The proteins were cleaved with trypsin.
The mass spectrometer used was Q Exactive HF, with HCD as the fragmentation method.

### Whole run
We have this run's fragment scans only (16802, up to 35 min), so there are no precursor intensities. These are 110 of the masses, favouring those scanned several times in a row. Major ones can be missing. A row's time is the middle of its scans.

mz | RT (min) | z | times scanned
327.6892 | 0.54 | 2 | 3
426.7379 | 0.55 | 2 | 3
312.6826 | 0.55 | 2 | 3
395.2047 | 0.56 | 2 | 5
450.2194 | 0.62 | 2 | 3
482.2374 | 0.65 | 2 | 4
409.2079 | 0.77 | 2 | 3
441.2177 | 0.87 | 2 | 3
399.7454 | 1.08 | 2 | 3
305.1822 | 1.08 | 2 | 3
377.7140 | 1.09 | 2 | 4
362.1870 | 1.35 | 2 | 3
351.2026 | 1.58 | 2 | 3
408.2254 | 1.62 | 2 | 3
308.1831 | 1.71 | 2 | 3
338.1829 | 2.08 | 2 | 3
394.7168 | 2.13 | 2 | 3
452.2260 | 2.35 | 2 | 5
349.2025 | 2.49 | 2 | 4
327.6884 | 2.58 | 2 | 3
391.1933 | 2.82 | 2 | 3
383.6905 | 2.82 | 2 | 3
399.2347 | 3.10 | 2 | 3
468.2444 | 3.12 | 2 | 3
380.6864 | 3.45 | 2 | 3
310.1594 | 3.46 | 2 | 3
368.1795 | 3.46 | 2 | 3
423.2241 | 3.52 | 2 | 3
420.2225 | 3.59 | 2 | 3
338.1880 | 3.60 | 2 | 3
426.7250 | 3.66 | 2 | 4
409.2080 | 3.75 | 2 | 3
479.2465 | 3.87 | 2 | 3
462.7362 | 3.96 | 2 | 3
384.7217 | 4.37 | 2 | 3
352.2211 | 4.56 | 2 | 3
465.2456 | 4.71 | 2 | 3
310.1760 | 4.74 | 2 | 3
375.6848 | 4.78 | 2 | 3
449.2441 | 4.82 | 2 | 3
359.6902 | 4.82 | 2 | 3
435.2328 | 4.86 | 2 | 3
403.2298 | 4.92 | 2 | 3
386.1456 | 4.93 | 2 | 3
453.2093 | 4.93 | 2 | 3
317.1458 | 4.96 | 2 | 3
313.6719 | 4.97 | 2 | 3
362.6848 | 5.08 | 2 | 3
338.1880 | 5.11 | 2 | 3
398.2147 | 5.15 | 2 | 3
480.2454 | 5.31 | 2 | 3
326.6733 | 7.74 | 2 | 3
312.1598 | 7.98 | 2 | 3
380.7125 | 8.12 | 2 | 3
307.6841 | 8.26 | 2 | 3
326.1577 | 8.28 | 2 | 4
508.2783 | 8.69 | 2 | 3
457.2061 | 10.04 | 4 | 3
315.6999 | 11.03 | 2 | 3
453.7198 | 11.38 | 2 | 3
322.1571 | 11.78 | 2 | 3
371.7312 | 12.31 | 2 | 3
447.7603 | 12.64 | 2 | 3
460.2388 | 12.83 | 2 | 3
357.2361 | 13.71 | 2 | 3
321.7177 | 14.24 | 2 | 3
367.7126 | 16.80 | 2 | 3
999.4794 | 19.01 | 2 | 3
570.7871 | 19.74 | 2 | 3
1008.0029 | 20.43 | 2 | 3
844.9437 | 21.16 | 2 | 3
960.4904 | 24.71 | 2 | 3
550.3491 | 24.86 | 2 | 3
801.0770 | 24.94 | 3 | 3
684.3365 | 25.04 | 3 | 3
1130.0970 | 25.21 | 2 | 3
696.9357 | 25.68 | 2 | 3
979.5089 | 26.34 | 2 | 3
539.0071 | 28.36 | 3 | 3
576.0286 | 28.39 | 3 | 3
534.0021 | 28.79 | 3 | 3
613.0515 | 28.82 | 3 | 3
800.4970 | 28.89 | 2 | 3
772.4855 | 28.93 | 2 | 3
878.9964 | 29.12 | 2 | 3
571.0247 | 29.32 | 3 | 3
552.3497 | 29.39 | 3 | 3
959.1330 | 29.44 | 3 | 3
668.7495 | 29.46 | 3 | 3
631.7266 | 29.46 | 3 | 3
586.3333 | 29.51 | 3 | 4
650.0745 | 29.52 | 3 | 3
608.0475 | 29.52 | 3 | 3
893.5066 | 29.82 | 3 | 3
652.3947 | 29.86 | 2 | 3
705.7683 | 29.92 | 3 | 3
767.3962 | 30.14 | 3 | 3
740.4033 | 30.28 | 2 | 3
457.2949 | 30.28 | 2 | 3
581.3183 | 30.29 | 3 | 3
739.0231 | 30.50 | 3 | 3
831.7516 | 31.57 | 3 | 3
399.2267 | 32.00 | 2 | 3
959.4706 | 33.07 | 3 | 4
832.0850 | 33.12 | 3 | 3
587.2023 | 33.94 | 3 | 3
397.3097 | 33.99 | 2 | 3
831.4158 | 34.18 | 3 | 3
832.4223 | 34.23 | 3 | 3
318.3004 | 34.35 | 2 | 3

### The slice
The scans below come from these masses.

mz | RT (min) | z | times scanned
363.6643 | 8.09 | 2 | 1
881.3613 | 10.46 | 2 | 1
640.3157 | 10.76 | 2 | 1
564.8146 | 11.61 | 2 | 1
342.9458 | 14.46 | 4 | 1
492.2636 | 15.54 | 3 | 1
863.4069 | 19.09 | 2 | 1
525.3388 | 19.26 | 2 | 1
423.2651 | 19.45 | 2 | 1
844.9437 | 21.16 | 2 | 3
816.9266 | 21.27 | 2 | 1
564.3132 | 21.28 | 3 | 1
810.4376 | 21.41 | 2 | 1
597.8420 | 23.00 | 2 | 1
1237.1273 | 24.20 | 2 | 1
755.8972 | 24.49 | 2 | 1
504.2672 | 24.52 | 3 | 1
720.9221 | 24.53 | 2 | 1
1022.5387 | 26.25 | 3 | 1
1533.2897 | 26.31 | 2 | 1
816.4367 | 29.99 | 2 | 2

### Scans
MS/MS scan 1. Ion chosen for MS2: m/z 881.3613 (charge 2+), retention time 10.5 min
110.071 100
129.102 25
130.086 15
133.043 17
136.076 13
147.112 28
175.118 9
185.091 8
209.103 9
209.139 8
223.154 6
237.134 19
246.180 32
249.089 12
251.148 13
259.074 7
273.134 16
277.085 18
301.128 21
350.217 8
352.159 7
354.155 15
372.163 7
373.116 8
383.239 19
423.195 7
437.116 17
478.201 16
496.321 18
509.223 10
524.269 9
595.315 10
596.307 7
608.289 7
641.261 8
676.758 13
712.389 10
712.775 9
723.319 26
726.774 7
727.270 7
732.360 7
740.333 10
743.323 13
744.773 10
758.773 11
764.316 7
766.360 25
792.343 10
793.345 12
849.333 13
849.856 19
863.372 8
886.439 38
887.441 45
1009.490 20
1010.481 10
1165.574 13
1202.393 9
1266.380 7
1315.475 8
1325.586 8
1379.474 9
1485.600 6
Leading candidate: M(ox)EC(cam)C(cam)GVC(cam)HTDLHVK [firm]
Peak annotations: 110.071 imm H; 129.102 y1-H2O; 130.086 y1-NH3; 133.043 imm C(cam); 147.112 y1; 246.180 y2; 249.089 a2; 259.074 b2-H2O; 277.085 b2; 350.217 internal LHV; 373.116 b3-CH4SO; 383.239 y3; 437.116 b3; 496.321 y4; 712.389 y6; 743.323 y12^2; 758.773 b12^2; 1009.490 y8; 1165.574 y10; 1202.393 b10-CH4SO; 1266.380 b10; 1315.475 b11-CH4SO; 1325.586 y11; 1379.474 b11

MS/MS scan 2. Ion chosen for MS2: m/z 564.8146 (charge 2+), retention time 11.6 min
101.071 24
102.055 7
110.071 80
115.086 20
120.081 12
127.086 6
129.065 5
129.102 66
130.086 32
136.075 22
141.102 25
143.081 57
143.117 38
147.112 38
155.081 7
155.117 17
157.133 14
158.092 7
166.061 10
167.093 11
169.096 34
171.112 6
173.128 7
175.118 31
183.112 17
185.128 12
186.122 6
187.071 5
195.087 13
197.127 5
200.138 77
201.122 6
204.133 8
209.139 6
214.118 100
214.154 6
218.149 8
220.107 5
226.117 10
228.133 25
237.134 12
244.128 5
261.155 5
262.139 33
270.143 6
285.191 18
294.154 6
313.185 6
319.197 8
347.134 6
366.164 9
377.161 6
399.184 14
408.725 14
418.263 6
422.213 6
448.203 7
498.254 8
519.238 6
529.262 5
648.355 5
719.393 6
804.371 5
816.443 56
Leading candidate: AAAVPATEVTAK [firm]
Peak annotations: 102.055 imm E; 115.086 a2; 129.102 y1-H2O; 130.086 y1-NH3; 143.081 b2; 147.112 y1; 186.122 a3; 200.138 y2-H2O; 201.122 y2-NH3; 214.118 b3; 218.149 y2; 270.143 internal PAT; 285.191 a4; 313.185 b4; 319.197 y3; 399.184 internal PATE; 408.725 y8^2; 418.263 y4; 498.254 internal PATEV; 648.355 y6; 719.393 y7; 816.443 y8

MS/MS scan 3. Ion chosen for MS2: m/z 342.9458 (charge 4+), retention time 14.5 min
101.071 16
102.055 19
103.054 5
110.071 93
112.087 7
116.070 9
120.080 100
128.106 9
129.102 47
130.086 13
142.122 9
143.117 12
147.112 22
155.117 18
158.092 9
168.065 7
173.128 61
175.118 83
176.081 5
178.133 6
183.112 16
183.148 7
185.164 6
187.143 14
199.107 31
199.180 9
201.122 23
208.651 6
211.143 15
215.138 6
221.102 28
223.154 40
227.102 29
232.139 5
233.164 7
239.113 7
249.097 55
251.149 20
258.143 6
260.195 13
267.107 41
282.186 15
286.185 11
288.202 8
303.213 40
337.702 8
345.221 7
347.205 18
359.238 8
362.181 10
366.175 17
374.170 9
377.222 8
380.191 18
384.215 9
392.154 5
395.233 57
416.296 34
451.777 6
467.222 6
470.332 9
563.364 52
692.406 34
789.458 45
Leading candidate: TVEHIPEFIKR [firm]
Peak annotations: 102.055 imm E; 110.071 imm H; 112.087 imm R-NH3; 120.080 imm F; 158.092 y1-NH3; 173.128 a2; 175.118 y1; 183.112 b2-H2O; 183.148 internal IP-CO; 199.107 internal PE-CO; 201.122 b2; 208.651 y3^2; 211.143 internal IP; 223.154 internal HI-CO; 227.102 internal PE; 239.113 internal EH-CO; 249.097 internal EH-H2O; 251.149 internal HI; 267.107 internal EH; 282.186 y4^2; 286.185 y2-NH3; 303.213 y2; 337.702 y5-H2O^2; 347.205 y8^3; 362.181 internal EHI-H2O; 366.175 internal VEH; 374.170 internal PEF; 380.191 internal EHI; 395.233 y6^2; 416.296 y3; 451.777 y7^2; 467.222 b4; 563.364 y4; 692.406 y5; 789.458 y6

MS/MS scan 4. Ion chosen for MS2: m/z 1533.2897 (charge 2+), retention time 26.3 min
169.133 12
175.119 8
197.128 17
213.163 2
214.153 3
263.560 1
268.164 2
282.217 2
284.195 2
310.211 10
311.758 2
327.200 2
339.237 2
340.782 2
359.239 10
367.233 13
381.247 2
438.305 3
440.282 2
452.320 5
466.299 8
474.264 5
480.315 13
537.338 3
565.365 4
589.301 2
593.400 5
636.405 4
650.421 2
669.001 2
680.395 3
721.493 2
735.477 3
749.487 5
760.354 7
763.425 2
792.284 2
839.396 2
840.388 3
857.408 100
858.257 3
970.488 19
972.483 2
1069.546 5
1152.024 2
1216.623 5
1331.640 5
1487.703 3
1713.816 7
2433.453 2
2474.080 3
Leading candidate: LGIPVIGVVDTNSSPEGVDFVIPGNDDAIR [firm]
Peak annotations: 169.133 internal PV-CO; 175.119 y1; 197.128 internal PV; 268.164 internal GIP; 284.195 b3; 310.211 internal IPV; 359.239 y3; 367.233 internal GIPV; 381.247 b4; 452.320 a5; 466.299 internal PVIGV; 474.264 y4; 480.315 b5; 565.365 internal PVIGVV; 593.400 b6; 650.421 b7; 721.493 a8; 749.487 b8; 760.354 y7; 839.396 y8-H2O; 840.388 y8-NH3; 857.408 y8; 970.488 y9; 1069.546 y10; 1216.623 y11; 1331.640 y12; 1713.816 y16

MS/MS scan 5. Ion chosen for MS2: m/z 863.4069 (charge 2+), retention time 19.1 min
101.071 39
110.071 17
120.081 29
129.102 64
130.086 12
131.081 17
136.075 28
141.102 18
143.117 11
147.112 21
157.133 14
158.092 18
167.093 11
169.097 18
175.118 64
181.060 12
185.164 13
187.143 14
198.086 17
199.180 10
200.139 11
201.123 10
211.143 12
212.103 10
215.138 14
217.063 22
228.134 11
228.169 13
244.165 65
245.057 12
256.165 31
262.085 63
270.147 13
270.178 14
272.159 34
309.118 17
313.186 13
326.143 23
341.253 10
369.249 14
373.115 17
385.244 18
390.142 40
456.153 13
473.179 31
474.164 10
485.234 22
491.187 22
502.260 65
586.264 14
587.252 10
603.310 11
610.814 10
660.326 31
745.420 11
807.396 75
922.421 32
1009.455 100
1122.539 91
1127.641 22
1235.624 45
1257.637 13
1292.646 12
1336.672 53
Leading candidate: M(ox)NQTLLSDFGTPTER [firm]
Peak annotations: 101.071 imm Q; 120.081 imm F; 158.092 y1-NH3; 175.118 y1; 187.143 internal TL-CO; 198.086 b2-CH4SO; 201.123 internal LS; 215.138 internal TL; 245.057 b2-NH3; 262.085 b2; 326.143 b3-CH4SO; 373.115 b3-NH3; 390.142 b3; 473.179 b4-H2O; 474.164 b4-NH3; 485.234 y4-NH3; 491.187 b4; 502.260 y4; 586.264 b5-H2O; 587.252 b5-NH3; 603.310 y5; 660.326 y6; 807.396 y7; 922.421 y8; 1009.455 y9; 1122.539 y10; 1235.624 y11; 1336.672 y12

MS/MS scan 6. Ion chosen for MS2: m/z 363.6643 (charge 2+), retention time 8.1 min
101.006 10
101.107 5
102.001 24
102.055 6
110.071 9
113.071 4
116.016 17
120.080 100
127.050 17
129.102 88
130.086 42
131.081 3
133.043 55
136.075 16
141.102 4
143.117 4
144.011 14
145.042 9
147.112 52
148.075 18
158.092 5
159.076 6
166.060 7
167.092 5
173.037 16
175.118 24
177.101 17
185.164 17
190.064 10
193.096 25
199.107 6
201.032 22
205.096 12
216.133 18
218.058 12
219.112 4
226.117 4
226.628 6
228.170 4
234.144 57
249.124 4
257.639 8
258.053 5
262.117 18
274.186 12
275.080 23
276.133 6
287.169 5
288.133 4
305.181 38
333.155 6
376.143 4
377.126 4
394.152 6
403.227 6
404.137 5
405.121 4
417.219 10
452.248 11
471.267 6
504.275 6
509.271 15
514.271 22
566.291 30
Leading candidate: C(cam)GGFASK [firm]
Peak annotations: 101.107 imm K; 120.080 imm F; 129.102 y1-H2O; 130.086 y1-NH3; 131.081 internal AS-CO; 133.043 a1; 147.112 y1; 159.076 internal AS; 177.101 internal GF-CO; 190.064 a2; 205.096 internal GF; 216.133 y2-H2O; 218.058 b2; 219.112 internal FA; 226.628 y4^2; 234.144 y2; 262.117 internal GGF; 275.080 b3; 276.133 internal GFA; 287.169 y3-H2O; 305.181 y3; 333.155 internal GGFA; 404.137 b4-H2O; 452.248 y4; 509.271 y5; 566.291 y6

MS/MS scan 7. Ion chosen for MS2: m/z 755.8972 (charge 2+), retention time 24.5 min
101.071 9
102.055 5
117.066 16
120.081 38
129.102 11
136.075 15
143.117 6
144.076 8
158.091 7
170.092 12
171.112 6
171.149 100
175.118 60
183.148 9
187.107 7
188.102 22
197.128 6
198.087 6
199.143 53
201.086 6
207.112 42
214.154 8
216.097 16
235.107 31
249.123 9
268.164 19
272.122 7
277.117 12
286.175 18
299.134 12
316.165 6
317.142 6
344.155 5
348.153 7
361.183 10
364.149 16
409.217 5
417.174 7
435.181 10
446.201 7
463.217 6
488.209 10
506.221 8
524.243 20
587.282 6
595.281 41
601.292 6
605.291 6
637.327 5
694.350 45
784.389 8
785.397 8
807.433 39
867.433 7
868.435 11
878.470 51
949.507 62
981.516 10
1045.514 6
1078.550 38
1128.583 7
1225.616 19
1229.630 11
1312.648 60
Leading candidate: VVSFEAALVAYADR [firm]
Peak annotations: 102.055 imm E; 120.081 imm F; 136.075 imm Y; 143.117 internal VA-CO; 158.091 y1-NH3; 171.112 internal VA; 171.149 a2; 175.118 y1; 187.107 internal VS; 199.143 b2; 201.086 internal EA; 207.112 internal SF-CO; 235.107 internal SF; 249.123 internal FE-CO; 268.164 b3-H2O; 272.122 internal EAA; 277.117 internal FE; 286.175 b3; 344.155 y3-NH3; 348.153 internal FEA; 361.183 y3; 364.149 internal SFE; 463.217 internal VSFE; 524.243 y4; 595.281 y5; 694.350 y6; 807.433 y7; 878.470 y8; 949.507 y9; 1078.550 y10; 1225.616 y11; 1312.648 y12

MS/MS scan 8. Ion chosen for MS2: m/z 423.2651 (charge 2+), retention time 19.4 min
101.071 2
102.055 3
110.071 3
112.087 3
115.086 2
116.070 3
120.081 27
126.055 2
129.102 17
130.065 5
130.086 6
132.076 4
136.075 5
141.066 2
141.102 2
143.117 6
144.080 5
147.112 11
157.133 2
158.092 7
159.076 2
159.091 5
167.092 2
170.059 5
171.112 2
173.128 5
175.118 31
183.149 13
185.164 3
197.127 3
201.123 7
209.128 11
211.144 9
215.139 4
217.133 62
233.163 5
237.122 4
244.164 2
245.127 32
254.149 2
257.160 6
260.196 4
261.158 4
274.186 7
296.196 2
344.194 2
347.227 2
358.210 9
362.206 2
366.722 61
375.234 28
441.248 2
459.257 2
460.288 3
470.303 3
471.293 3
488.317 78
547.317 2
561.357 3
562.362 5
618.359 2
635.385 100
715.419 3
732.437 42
Leading candidate: IPFLTVR [firm]
Peak annotations: 112.087 imm R-NH3; 120.081 imm F; 158.092 y1-NH3; 173.128 internal TV-CO; 175.118 y1; 183.149 a2; 197.127 internal LT-H2O; 201.123 internal TV; 211.144 b2; 215.139 internal LT; 217.133 internal PF-CO; 233.163 internal FL-CO; 245.127 internal PF; 257.160 y2-NH3; 261.158 internal FL; 274.186 y2; 344.194 internal FLT-H2O; 358.210 b3; 362.206 internal FLT; 366.722 y6^2; 375.234 y3; 459.257 internal PFLT; 470.303 y4-H2O; 471.293 b4; 488.317 y4; 618.359 y5-NH3; 635.385 y5; 732.437 y6

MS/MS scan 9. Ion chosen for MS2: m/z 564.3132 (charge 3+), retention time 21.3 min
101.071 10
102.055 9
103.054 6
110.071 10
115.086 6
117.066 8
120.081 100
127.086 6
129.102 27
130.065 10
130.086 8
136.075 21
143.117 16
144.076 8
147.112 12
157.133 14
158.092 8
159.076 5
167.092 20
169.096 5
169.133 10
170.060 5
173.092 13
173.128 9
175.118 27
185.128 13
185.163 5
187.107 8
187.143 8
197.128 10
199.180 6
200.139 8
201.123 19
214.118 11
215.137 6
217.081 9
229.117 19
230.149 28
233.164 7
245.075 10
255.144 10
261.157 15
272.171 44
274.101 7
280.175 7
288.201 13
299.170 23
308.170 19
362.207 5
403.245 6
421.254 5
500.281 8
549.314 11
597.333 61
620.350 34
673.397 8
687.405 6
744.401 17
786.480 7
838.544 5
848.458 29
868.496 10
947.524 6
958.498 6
Leading candidate: H(cam)LIGAAIDVFPVEPR [tentative] or (cam)-HLIGAAIDVFPVEPR [speculative]
Too few site-determining ions to place the modification firmly.
Peak annotations (first sequence): 102.055 imm E; 110.071 imm H; 120.081 imm F; 157.133 internal AI-CO; 158.092 y1-NH3; 167.092 a1; 169.133 internal PV-CO; 175.118 y1; 185.128 internal AI; 197.128 internal PV; 201.123 internal ID-CO; 229.117 internal ID; 255.144 y2-NH3; 272.171 y2; 280.175 a2; 299.170 y5^2; 308.170 b2; 403.245 b3-H2O; 421.254 b3; 500.281 y4; 549.314 b5; 597.333 y5; 620.350 b6; 744.401 y6; 848.458 b8; 947.524 b9; 958.498 y8

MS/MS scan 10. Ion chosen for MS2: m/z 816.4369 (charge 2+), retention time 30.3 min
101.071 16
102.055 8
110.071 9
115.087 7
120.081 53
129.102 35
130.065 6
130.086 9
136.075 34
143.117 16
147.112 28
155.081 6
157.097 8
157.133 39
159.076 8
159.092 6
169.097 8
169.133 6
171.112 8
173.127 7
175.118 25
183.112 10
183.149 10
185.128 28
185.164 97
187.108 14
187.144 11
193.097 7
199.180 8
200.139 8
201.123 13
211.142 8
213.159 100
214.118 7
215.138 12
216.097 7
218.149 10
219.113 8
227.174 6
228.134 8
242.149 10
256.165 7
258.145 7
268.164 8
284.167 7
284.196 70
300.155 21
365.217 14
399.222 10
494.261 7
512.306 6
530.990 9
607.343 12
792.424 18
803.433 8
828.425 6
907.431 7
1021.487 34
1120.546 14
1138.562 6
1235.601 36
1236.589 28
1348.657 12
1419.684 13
Leading candidate: VIAIDVNDGQLEFAK [firm]
Peak annotations: 101.071 imm Q; 102.055 imm E; 120.081 imm F; 129.102 y1-H2O; 130.086 y1-NH3; 147.112 y1; 157.133 internal IA-CO; 185.128 internal IA; 185.164 a2; 200.139 y2-H2O; 201.123 y2-NH3; 213.159 b2; 214.118 internal VN; 218.149 y2; 219.113 internal FA; 242.149 internal QL; 284.196 b3; 300.155 internal AID; 365.217 y3; 399.222 internal AIDV; 494.261 y4; 512.306 b5; 607.343 y5; 792.424 y7; 1021.487 y9; 1348.657 y12

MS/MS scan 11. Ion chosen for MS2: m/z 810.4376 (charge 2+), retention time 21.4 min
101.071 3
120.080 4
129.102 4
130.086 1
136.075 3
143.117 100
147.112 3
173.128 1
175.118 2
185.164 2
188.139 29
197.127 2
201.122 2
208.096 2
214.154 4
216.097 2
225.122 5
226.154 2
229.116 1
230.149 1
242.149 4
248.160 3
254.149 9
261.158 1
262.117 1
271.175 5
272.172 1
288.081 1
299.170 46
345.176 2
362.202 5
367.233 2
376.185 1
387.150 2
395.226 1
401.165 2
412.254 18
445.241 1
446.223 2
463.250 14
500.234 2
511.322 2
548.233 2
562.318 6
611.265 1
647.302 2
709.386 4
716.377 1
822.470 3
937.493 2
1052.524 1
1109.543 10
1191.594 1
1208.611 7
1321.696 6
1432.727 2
Leading candidate: (cam)-IQLVGDDLFVTNTK [fair]
Peak annotations: 101.071 imm Q; 120.080 imm F; 129.102 y1-H2O; 130.086 y1-NH3; 143.117 a1; 147.112 y1; 173.128 internal VT-CO; 201.122 internal VT; 214.154 internal QL-CO; 216.097 internal TN; 229.116 internal DL; 230.149 y2-H2O; 242.149 internal QL; 248.160 y2; 261.158 internal LF; 271.175 a2; 288.081 internal GDD; 299.170 b2; 345.176 y3-NH3; 362.202 y3; 376.185 internal DLF; 387.150 internal VGDD; 395.226 b3-NH3; 401.165 internal GDDL; 412.254 b3; 445.241 y4-H2O; 446.223 y4-NH3; 463.250 y4; 511.322 b4; 562.318 y5; 709.386 y6; 716.377 y13-H2O^2; 822.470 y7; 937.493 y8; 1052.524 y9; 1109.543 y10; 1191.594 y11-NH3; 1208.611 y11; 1321.696 y12; 1432.727 y13-NH3

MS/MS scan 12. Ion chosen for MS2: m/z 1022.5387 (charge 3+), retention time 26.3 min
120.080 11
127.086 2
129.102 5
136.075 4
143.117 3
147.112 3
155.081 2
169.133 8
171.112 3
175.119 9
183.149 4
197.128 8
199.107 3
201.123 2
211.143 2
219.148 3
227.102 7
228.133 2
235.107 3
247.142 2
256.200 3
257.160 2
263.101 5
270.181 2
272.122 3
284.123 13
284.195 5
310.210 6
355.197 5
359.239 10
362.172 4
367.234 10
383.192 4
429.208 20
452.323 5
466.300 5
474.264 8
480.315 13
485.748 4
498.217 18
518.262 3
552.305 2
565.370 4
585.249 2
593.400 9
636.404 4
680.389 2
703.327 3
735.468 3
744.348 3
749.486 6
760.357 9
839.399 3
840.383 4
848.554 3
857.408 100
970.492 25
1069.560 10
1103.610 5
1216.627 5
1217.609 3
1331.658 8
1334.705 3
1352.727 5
Same neutral mass as scan 4, at another charge and at about the same time. Recurring here: that scan's y3, y4, y7, y8, y9, y10, y11 and y12.
Leading candidate: LGIPVIGVVDTNSSPEGVDFVIPGNDDAIR [good]
Peak annotations: 120.080 imm F; 127.086 internal PG-CO; 143.117 a2; 155.081 internal PG; 169.133 internal PV-CO; 171.112 b2; 175.119 y1; 183.149 internal IP-CO; 197.128 internal PV; 199.107 internal PE-CO; 211.143 internal IP; 219.148 internal FV-CO; 227.102 internal PE; 235.107 internal DF-CO; 247.142 internal FV; 256.200 a3; 263.101 internal DF; 270.181 internal VIG; 272.122 internal SSP; 284.123 internal PEG; 284.195 b3; 310.210 internal IPV; 359.239 y3; 362.172 internal VDF; 367.234 internal GIPV; 383.192 internal PEGV; 429.208 y8^2; 452.323 a5; 466.300 internal PVIGV; 474.264 y4; 480.315 b5; 485.748 y9^2; 498.217 internal PEGVD; 565.370 internal PVIGVV; 593.400 b6; 703.327 y6; 749.486 b8; 760.357 y7; 839.399 y8-H2O; 840.383 y8-NH3; 848.554 b9; 857.408 y8; 970.492 y9; 1069.560 y10; 1216.627 y11; 1331.658 y12; 1352.727 b14

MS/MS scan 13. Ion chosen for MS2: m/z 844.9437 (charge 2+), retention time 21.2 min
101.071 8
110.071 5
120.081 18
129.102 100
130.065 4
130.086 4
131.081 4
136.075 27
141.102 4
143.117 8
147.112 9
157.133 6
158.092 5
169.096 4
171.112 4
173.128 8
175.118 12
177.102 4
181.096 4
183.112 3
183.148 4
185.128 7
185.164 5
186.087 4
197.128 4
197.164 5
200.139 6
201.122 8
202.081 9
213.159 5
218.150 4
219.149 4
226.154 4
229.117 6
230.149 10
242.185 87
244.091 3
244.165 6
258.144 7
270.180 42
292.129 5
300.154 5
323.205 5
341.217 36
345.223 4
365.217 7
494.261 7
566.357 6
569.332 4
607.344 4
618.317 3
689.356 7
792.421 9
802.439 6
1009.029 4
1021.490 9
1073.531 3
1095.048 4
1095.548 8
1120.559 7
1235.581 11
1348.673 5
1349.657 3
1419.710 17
Compared with scan 10, this peptide measures about 57.01 Da heavier. Shared peaks include scan 10's y1, y2, y3, y4, y5, y7, y9 and y12. Moved by the same mass: that scan's b2 to 270.180, b3 to 341.217, b5 to 569.332.
Leading candidate: (cam)-VIAIDVNDGQLEFAK [fair]
Peak annotations: 101.071 imm Q; 120.081 imm F; 129.102 a1; 130.086 y1-NH3; 147.112 y1; 157.133 internal IA-CO; 158.092 internal GQ-CO; 185.128 internal IA; 186.087 internal GQ; 200.139 y2-H2O; 201.122 y2-NH3; 218.150 y2; 229.117 internal ID; 242.185 a2; 270.180 b2; 300.154 internal AID; 323.205 b3-H2O; 341.217 b3; 365.217 y3; 494.261 y4; 569.332 b5; 607.344 y5; 792.421 y7; 1021.490 y9; 1120.559 y10; 1235.581 y11; 1348.673 y12; 1419.710 y13

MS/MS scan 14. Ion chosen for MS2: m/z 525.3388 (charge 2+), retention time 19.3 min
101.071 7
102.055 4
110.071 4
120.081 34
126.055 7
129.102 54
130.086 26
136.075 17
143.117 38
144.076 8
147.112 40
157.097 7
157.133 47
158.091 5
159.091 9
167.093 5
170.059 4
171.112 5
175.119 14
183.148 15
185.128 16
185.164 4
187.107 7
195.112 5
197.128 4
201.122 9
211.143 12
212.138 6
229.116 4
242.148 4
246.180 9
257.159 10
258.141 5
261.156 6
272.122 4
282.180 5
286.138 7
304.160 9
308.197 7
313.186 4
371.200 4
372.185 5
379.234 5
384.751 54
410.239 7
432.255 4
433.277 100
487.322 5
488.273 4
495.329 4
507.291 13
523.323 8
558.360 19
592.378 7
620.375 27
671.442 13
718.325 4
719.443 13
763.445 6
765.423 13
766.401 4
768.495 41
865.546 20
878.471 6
Leading candidate: AIPPLAGALVK [firm]
Peak annotations: 129.102 y1-H2O; 130.086 y1-NH3; 147.112 y1; 157.133 a2; 183.148 internal IP-CO; 185.128 b2; 195.112 internal PP; 211.143 internal IP; 242.148 internal LAG; 246.180 y2; 282.180 b3; 308.197 internal IPP; 313.186 internal LAGA; 379.234 b4; 384.751 y8^2; 410.239 internal PLAGA; 433.277 y9^2; 487.322 y5; 507.291 internal PPLAGA; 523.323 internal PLAGAL; 558.360 y6; 592.378 a7; 620.375 b7; 671.442 y7; 768.495 y8; 865.546 y9

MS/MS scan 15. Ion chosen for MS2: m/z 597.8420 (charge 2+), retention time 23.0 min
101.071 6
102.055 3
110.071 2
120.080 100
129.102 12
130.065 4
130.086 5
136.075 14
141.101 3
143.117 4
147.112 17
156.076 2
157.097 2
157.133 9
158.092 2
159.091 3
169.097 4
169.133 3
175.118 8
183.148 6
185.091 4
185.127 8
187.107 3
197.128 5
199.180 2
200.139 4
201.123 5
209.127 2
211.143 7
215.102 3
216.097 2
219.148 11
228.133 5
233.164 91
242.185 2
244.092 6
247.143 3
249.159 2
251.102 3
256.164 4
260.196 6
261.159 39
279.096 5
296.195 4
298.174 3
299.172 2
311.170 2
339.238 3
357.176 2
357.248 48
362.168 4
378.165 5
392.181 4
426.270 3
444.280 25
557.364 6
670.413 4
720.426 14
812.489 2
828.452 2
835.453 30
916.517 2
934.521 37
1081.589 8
Leading candidate: LFVDYLSPLK [firm]
Peak annotations: 120.080 imm F; 129.102 y1-H2O; 130.086 y1-NH3; 136.075 imm Y; 147.112 y1; 157.097 internal SP-CO; 183.148 internal PL-CO; 185.091 internal SP; 187.107 internal VD-CO; 201.123 internal LS; 211.143 internal PL; 215.102 internal VD; 219.148 internal FV-CO; 233.164 a2; 242.185 y2-H2O; 247.143 internal FV; 251.102 internal DY-CO; 260.196 y2; 261.159 b2; 279.096 internal DY; 298.174 internal LSP; 339.238 y3-H2O; 357.248 y3; 362.168 internal FVD; 378.165 internal VDY; 392.181 internal DYL; 426.270 y4-H2O; 444.280 y4; 557.364 y5; 720.426 y6; 835.453 y7; 916.517 y8-H2O; 934.521 y8; 1081.589 y9

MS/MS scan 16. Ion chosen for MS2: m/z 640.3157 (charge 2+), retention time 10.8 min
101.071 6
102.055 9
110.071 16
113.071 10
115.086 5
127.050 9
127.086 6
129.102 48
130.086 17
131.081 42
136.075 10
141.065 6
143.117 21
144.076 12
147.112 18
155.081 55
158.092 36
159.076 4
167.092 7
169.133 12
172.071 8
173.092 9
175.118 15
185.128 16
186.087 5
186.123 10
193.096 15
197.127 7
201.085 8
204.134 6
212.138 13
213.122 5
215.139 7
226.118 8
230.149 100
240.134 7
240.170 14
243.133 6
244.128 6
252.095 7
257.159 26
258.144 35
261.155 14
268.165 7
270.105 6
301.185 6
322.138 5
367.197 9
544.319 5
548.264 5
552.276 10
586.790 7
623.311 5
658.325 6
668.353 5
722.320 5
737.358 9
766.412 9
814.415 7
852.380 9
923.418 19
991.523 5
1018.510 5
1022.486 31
Leading candidate: (cam)-TVVADNAGQGYK [good]
Peak annotations: 101.071 imm Q; 129.102 y1-H2O; 130.086 y1-NH3; 131.081 a1; 136.075 imm Y; 147.112 y1; 159.076 b1; 230.149 a2; 240.134 b2-H2O; 258.144 b2; 367.197 y3; 552.276 y5; 623.311 y6; 737.358 y7; 852.380 y8; 923.418 y9; 1022.486 y10

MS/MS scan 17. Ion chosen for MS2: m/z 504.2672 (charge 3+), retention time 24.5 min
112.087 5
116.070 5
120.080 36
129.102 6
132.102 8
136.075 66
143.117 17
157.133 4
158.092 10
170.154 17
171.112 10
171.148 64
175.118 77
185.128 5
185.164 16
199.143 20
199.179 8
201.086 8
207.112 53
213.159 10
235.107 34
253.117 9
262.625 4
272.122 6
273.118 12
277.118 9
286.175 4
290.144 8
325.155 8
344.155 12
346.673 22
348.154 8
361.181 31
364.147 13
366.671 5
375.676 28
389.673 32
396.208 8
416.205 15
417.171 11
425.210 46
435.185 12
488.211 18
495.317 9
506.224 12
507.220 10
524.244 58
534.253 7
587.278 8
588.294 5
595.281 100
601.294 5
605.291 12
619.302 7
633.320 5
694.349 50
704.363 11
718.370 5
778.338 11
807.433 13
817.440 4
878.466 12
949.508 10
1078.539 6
The same neutral mass as scan 7, in a different charge state and at about the same time. The peaks in common include scan 7's y3, y4, y5, y6, y7, y8, y9 and y10.
Leading candidate: VVSFEAALVAYADR [firm]
Peak annotations: 112.087 imm R-NH3; 120.080 imm F; 136.075 imm Y; 143.117 internal VA-CO; 157.133 internal AL-CO; 158.092 y1-NH3; 171.112 internal VA; 171.148 a2; 175.118 y1; 185.128 internal AL; 185.164 internal LV-CO; 199.143 b2; 201.086 internal EA; 207.112 internal SF-CO; 213.159 internal LV; 235.107 internal SF; 262.625 y4^2; 272.122 internal EAA; 273.118 y2-NH3; 277.118 internal FE; 286.175 b3; 290.144 y2; 344.155 y3-NH3; 348.154 internal FEA; 361.181 y3; 364.147 internal SFE; 435.185 internal SFEA; 507.220 y4-NH3; 524.244 y4; 595.281 y5; 633.320 b6; 694.349 y6; 704.363 b7; 807.433 y7; 817.440 b8; 878.466 y8; 949.508 y9; 1078.539 y10

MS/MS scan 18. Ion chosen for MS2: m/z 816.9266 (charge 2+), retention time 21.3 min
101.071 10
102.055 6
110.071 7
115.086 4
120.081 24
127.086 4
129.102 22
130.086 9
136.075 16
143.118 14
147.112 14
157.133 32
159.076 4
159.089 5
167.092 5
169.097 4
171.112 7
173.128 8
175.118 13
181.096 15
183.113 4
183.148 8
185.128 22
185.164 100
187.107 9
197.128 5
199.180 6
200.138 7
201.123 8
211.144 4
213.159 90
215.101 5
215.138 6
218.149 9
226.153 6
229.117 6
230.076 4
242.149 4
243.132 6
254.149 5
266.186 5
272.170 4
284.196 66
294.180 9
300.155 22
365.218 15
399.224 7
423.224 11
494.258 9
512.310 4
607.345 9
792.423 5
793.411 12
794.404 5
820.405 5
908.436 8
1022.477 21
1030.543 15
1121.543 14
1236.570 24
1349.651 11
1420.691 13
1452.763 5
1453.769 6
Compared with scan 10, the neutral mass is about 0.98 Da heavier. Shared peaks include that scan's b2, b3, b5, y1, y2, y3, y4 and y5. Shifted by that mass: that scan's y7 to 793.411, y9 to 1022.477, y12 to 1349.651.
Leading candidate: VIAIDVNDGQ(deam)LEFAK [good] or VIAIDVN(deam)DGQLEFAK [speculative]
Too few site-determining ions to place the modification firmly.
Peak annotations (first sequence): 102.055 imm E; 120.081 imm F; 129.102 y1-H2O; 130.086 y1-NH3; 147.112 y1; 157.133 internal IA-CO; 185.128 internal IA; 185.164 a2; 187.107 internal DV-CO; 200.138 y2-H2O; 201.123 y2-NH3; 213.159 b2; 215.101 internal DV; 215.138 internal Q(deam)L-CO; 218.149 y2; 229.117 internal ID; 230.076 internal ND; 243.132 internal Q(deam)L; 266.186 b3-H2O; 284.196 b3; 300.155 internal AID; 365.218 y3; 399.224 internal AIDV; 494.258 y4; 512.310 b5; 607.345 y5; 793.411 y7; 908.436 y8; 1022.477 y9; 1121.543 y10; 1236.570 y11; 1349.651 y12; 1420.691 y13

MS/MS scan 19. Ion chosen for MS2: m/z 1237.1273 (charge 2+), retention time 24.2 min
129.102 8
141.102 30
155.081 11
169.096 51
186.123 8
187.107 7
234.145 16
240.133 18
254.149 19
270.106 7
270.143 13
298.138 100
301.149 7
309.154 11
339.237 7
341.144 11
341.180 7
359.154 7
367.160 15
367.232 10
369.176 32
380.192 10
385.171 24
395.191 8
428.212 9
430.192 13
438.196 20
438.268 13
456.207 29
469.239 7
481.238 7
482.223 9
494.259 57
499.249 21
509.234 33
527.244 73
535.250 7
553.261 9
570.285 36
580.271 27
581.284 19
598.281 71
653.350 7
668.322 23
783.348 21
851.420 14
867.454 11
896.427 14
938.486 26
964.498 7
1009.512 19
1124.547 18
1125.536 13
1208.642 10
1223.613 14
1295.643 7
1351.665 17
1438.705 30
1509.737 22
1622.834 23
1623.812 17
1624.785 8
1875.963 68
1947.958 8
Leading candidate: APAESAAPGVLASGAVDLIDSSPYSK [firm]
Peak annotations: 129.102 y1-H2O; 141.102 a2; 155.081 internal PG; 169.096 b2; 234.145 y2; 240.133 b3; 254.149 internal PGV; 298.138 internal PAE; 341.180 a4; 359.154 internal AESA; 367.232 internal PGVL; 369.176 b4; 385.171 internal PAES; 428.212 a5; 438.196 b5-H2O; 438.268 internal PGVLA; 456.207 b5; 494.259 y4; 499.249 a6; 509.234 b6-H2O; 527.244 b6; 570.285 a7; 580.271 b7-H2O; 598.281 b7; 668.322 y6; 783.348 y7; 851.420 b10; 896.427 y8; 938.486 y19^2; 964.498 b11; 1009.512 y9; 1124.547 y10; 1223.613 y11; 1351.665 y13; 1438.705 y14; 1509.737 y15; 1622.834 y16; 1875.963 y19

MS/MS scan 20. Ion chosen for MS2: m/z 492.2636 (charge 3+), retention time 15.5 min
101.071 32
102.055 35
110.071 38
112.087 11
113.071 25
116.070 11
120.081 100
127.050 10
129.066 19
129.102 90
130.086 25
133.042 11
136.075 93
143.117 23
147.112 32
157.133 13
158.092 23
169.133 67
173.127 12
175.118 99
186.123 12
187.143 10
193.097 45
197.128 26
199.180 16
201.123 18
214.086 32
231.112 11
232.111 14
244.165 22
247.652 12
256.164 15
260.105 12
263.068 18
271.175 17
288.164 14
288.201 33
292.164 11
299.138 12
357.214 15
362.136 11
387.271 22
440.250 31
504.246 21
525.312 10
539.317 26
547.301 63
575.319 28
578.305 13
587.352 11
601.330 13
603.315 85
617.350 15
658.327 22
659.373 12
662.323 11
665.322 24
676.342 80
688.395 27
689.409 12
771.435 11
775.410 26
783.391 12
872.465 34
Leading candidate: KLDM(ox)VPVEC(cam)VIR [firm]
Peak annotations: 102.055 imm E; 112.087 imm R-NH3; 133.042 imm C(cam); 158.092 y1-NH3; 175.118 y1; 271.175 y2-NH3; 288.201 y2; 357.214 b3; 362.136 internal DM(ox)V; 387.271 y3; 440.250 b4-CH4SO; 504.246 b4; 539.317 b5-CH4SO; 547.301 y4; 575.319 a5; 603.315 b5; 658.327 y5-H2O; 676.342 y5; 775.410 y6; 872.465 y7

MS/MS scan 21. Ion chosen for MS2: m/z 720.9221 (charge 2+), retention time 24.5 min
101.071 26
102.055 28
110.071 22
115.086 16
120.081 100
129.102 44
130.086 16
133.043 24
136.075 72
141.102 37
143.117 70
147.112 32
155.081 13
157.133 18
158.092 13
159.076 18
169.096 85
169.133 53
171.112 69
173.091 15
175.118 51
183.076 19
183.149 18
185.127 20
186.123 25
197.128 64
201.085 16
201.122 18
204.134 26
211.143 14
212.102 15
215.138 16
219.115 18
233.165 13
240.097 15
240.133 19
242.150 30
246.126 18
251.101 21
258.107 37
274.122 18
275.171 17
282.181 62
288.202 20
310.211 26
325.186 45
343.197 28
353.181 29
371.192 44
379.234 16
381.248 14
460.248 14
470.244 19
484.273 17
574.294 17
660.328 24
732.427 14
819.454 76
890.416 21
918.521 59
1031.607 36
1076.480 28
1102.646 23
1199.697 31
Leading candidate: GLAPALVSTLTELR [firm]
Peak annotations: 102.055 imm E; 143.117 a2; 158.092 y1-NH3; 171.112 b2; 175.118 y1; 240.133 internal APA; 242.150 b3; 282.181 internal LAP; 288.202 y2; 381.248 internal PALV; 732.427 y6; 819.454 y7; 918.521 y8; 1031.607 y9; 1102.646 y10; 1199.697 y11

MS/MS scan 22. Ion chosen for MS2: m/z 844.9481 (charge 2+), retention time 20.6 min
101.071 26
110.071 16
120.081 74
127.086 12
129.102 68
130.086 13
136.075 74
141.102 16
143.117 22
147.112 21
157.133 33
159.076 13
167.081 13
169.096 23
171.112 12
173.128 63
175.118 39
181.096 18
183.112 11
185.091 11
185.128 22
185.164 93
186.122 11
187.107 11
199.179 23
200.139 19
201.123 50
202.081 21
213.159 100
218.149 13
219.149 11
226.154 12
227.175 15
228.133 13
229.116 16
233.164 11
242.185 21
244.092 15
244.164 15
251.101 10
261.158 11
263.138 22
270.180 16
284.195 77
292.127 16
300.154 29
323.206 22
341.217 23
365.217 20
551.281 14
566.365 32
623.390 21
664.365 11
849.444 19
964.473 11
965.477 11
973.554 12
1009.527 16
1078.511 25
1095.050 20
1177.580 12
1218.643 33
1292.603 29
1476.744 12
Relative to scan 10, this peptide measures about 57.02 Da heavier. Shared peaks include scan 10's b2, b3, y1, y2 and y3. Shifted by that mass: that scan's y4 to 551.281, y5 to 664.365, y7 to 849.444, y9 to 1078.511.
Leading candidate: VIAIDVNDGQLE(cam)FAK [good]
Peak annotations: 101.071 imm Q; 120.081 imm F; 129.102 y1-H2O; 130.086 y1-NH3; 147.112 y1; 185.164 a2; 200.139 y2-H2O; 201.123 y2-NH3; 213.159 b2; 218.149 y2; 284.195 b3; 300.154 internal AID; 365.217 y3; 551.281 y4; 664.365 y5; 849.444 y7; 964.473 y8; 965.477 y8 13C; 1078.511 y9; 1177.580 y10; 1292.603 y11

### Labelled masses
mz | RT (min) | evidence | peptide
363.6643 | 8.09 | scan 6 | C(cam)GGFASK
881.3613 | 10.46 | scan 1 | M(ox)EC(cam)C(cam)GVC(cam)HTDLHVK
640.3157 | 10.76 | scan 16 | (cam)-TVVADNAGQGYK
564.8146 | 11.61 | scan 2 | AAAVPATEVTAK
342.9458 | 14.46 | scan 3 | TVEHIPEFIKR
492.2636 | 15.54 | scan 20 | KLDM(ox)VPVEC(cam)VIR
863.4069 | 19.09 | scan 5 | M(ox)NQTLLSDFGTPTER
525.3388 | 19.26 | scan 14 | AIPPLAGALVK
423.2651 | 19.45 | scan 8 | IPFLTVR
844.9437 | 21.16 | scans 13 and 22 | VIAIDVNDGQLE(cam)FAK
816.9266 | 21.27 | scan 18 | VIAIDVNDGQ(deam)LEFAK (site uncertain)
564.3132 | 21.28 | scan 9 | H(cam)LIGAAIDVFPVEPR (only a guess)
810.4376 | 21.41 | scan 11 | (cam)-IQLVGDDLFVTNTK (uncertain)
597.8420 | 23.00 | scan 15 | LFVDYLSPLK
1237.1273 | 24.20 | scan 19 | APAESAAPGVLASGAVDLIDSSPYSK
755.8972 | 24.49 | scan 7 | VVSFEAALVAYADR
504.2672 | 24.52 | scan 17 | VVSFEAALVAYADR
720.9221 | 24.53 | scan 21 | GLAPALVSTLTELR
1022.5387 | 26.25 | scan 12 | LGIPVIGVVDTNSSPEGVDFVIPGNDDAIR
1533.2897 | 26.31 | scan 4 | LGIPVIGVVDTNSSPEGVDFVIPGNDDAIR
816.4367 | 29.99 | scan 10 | VIAIDVNDGQLEFAK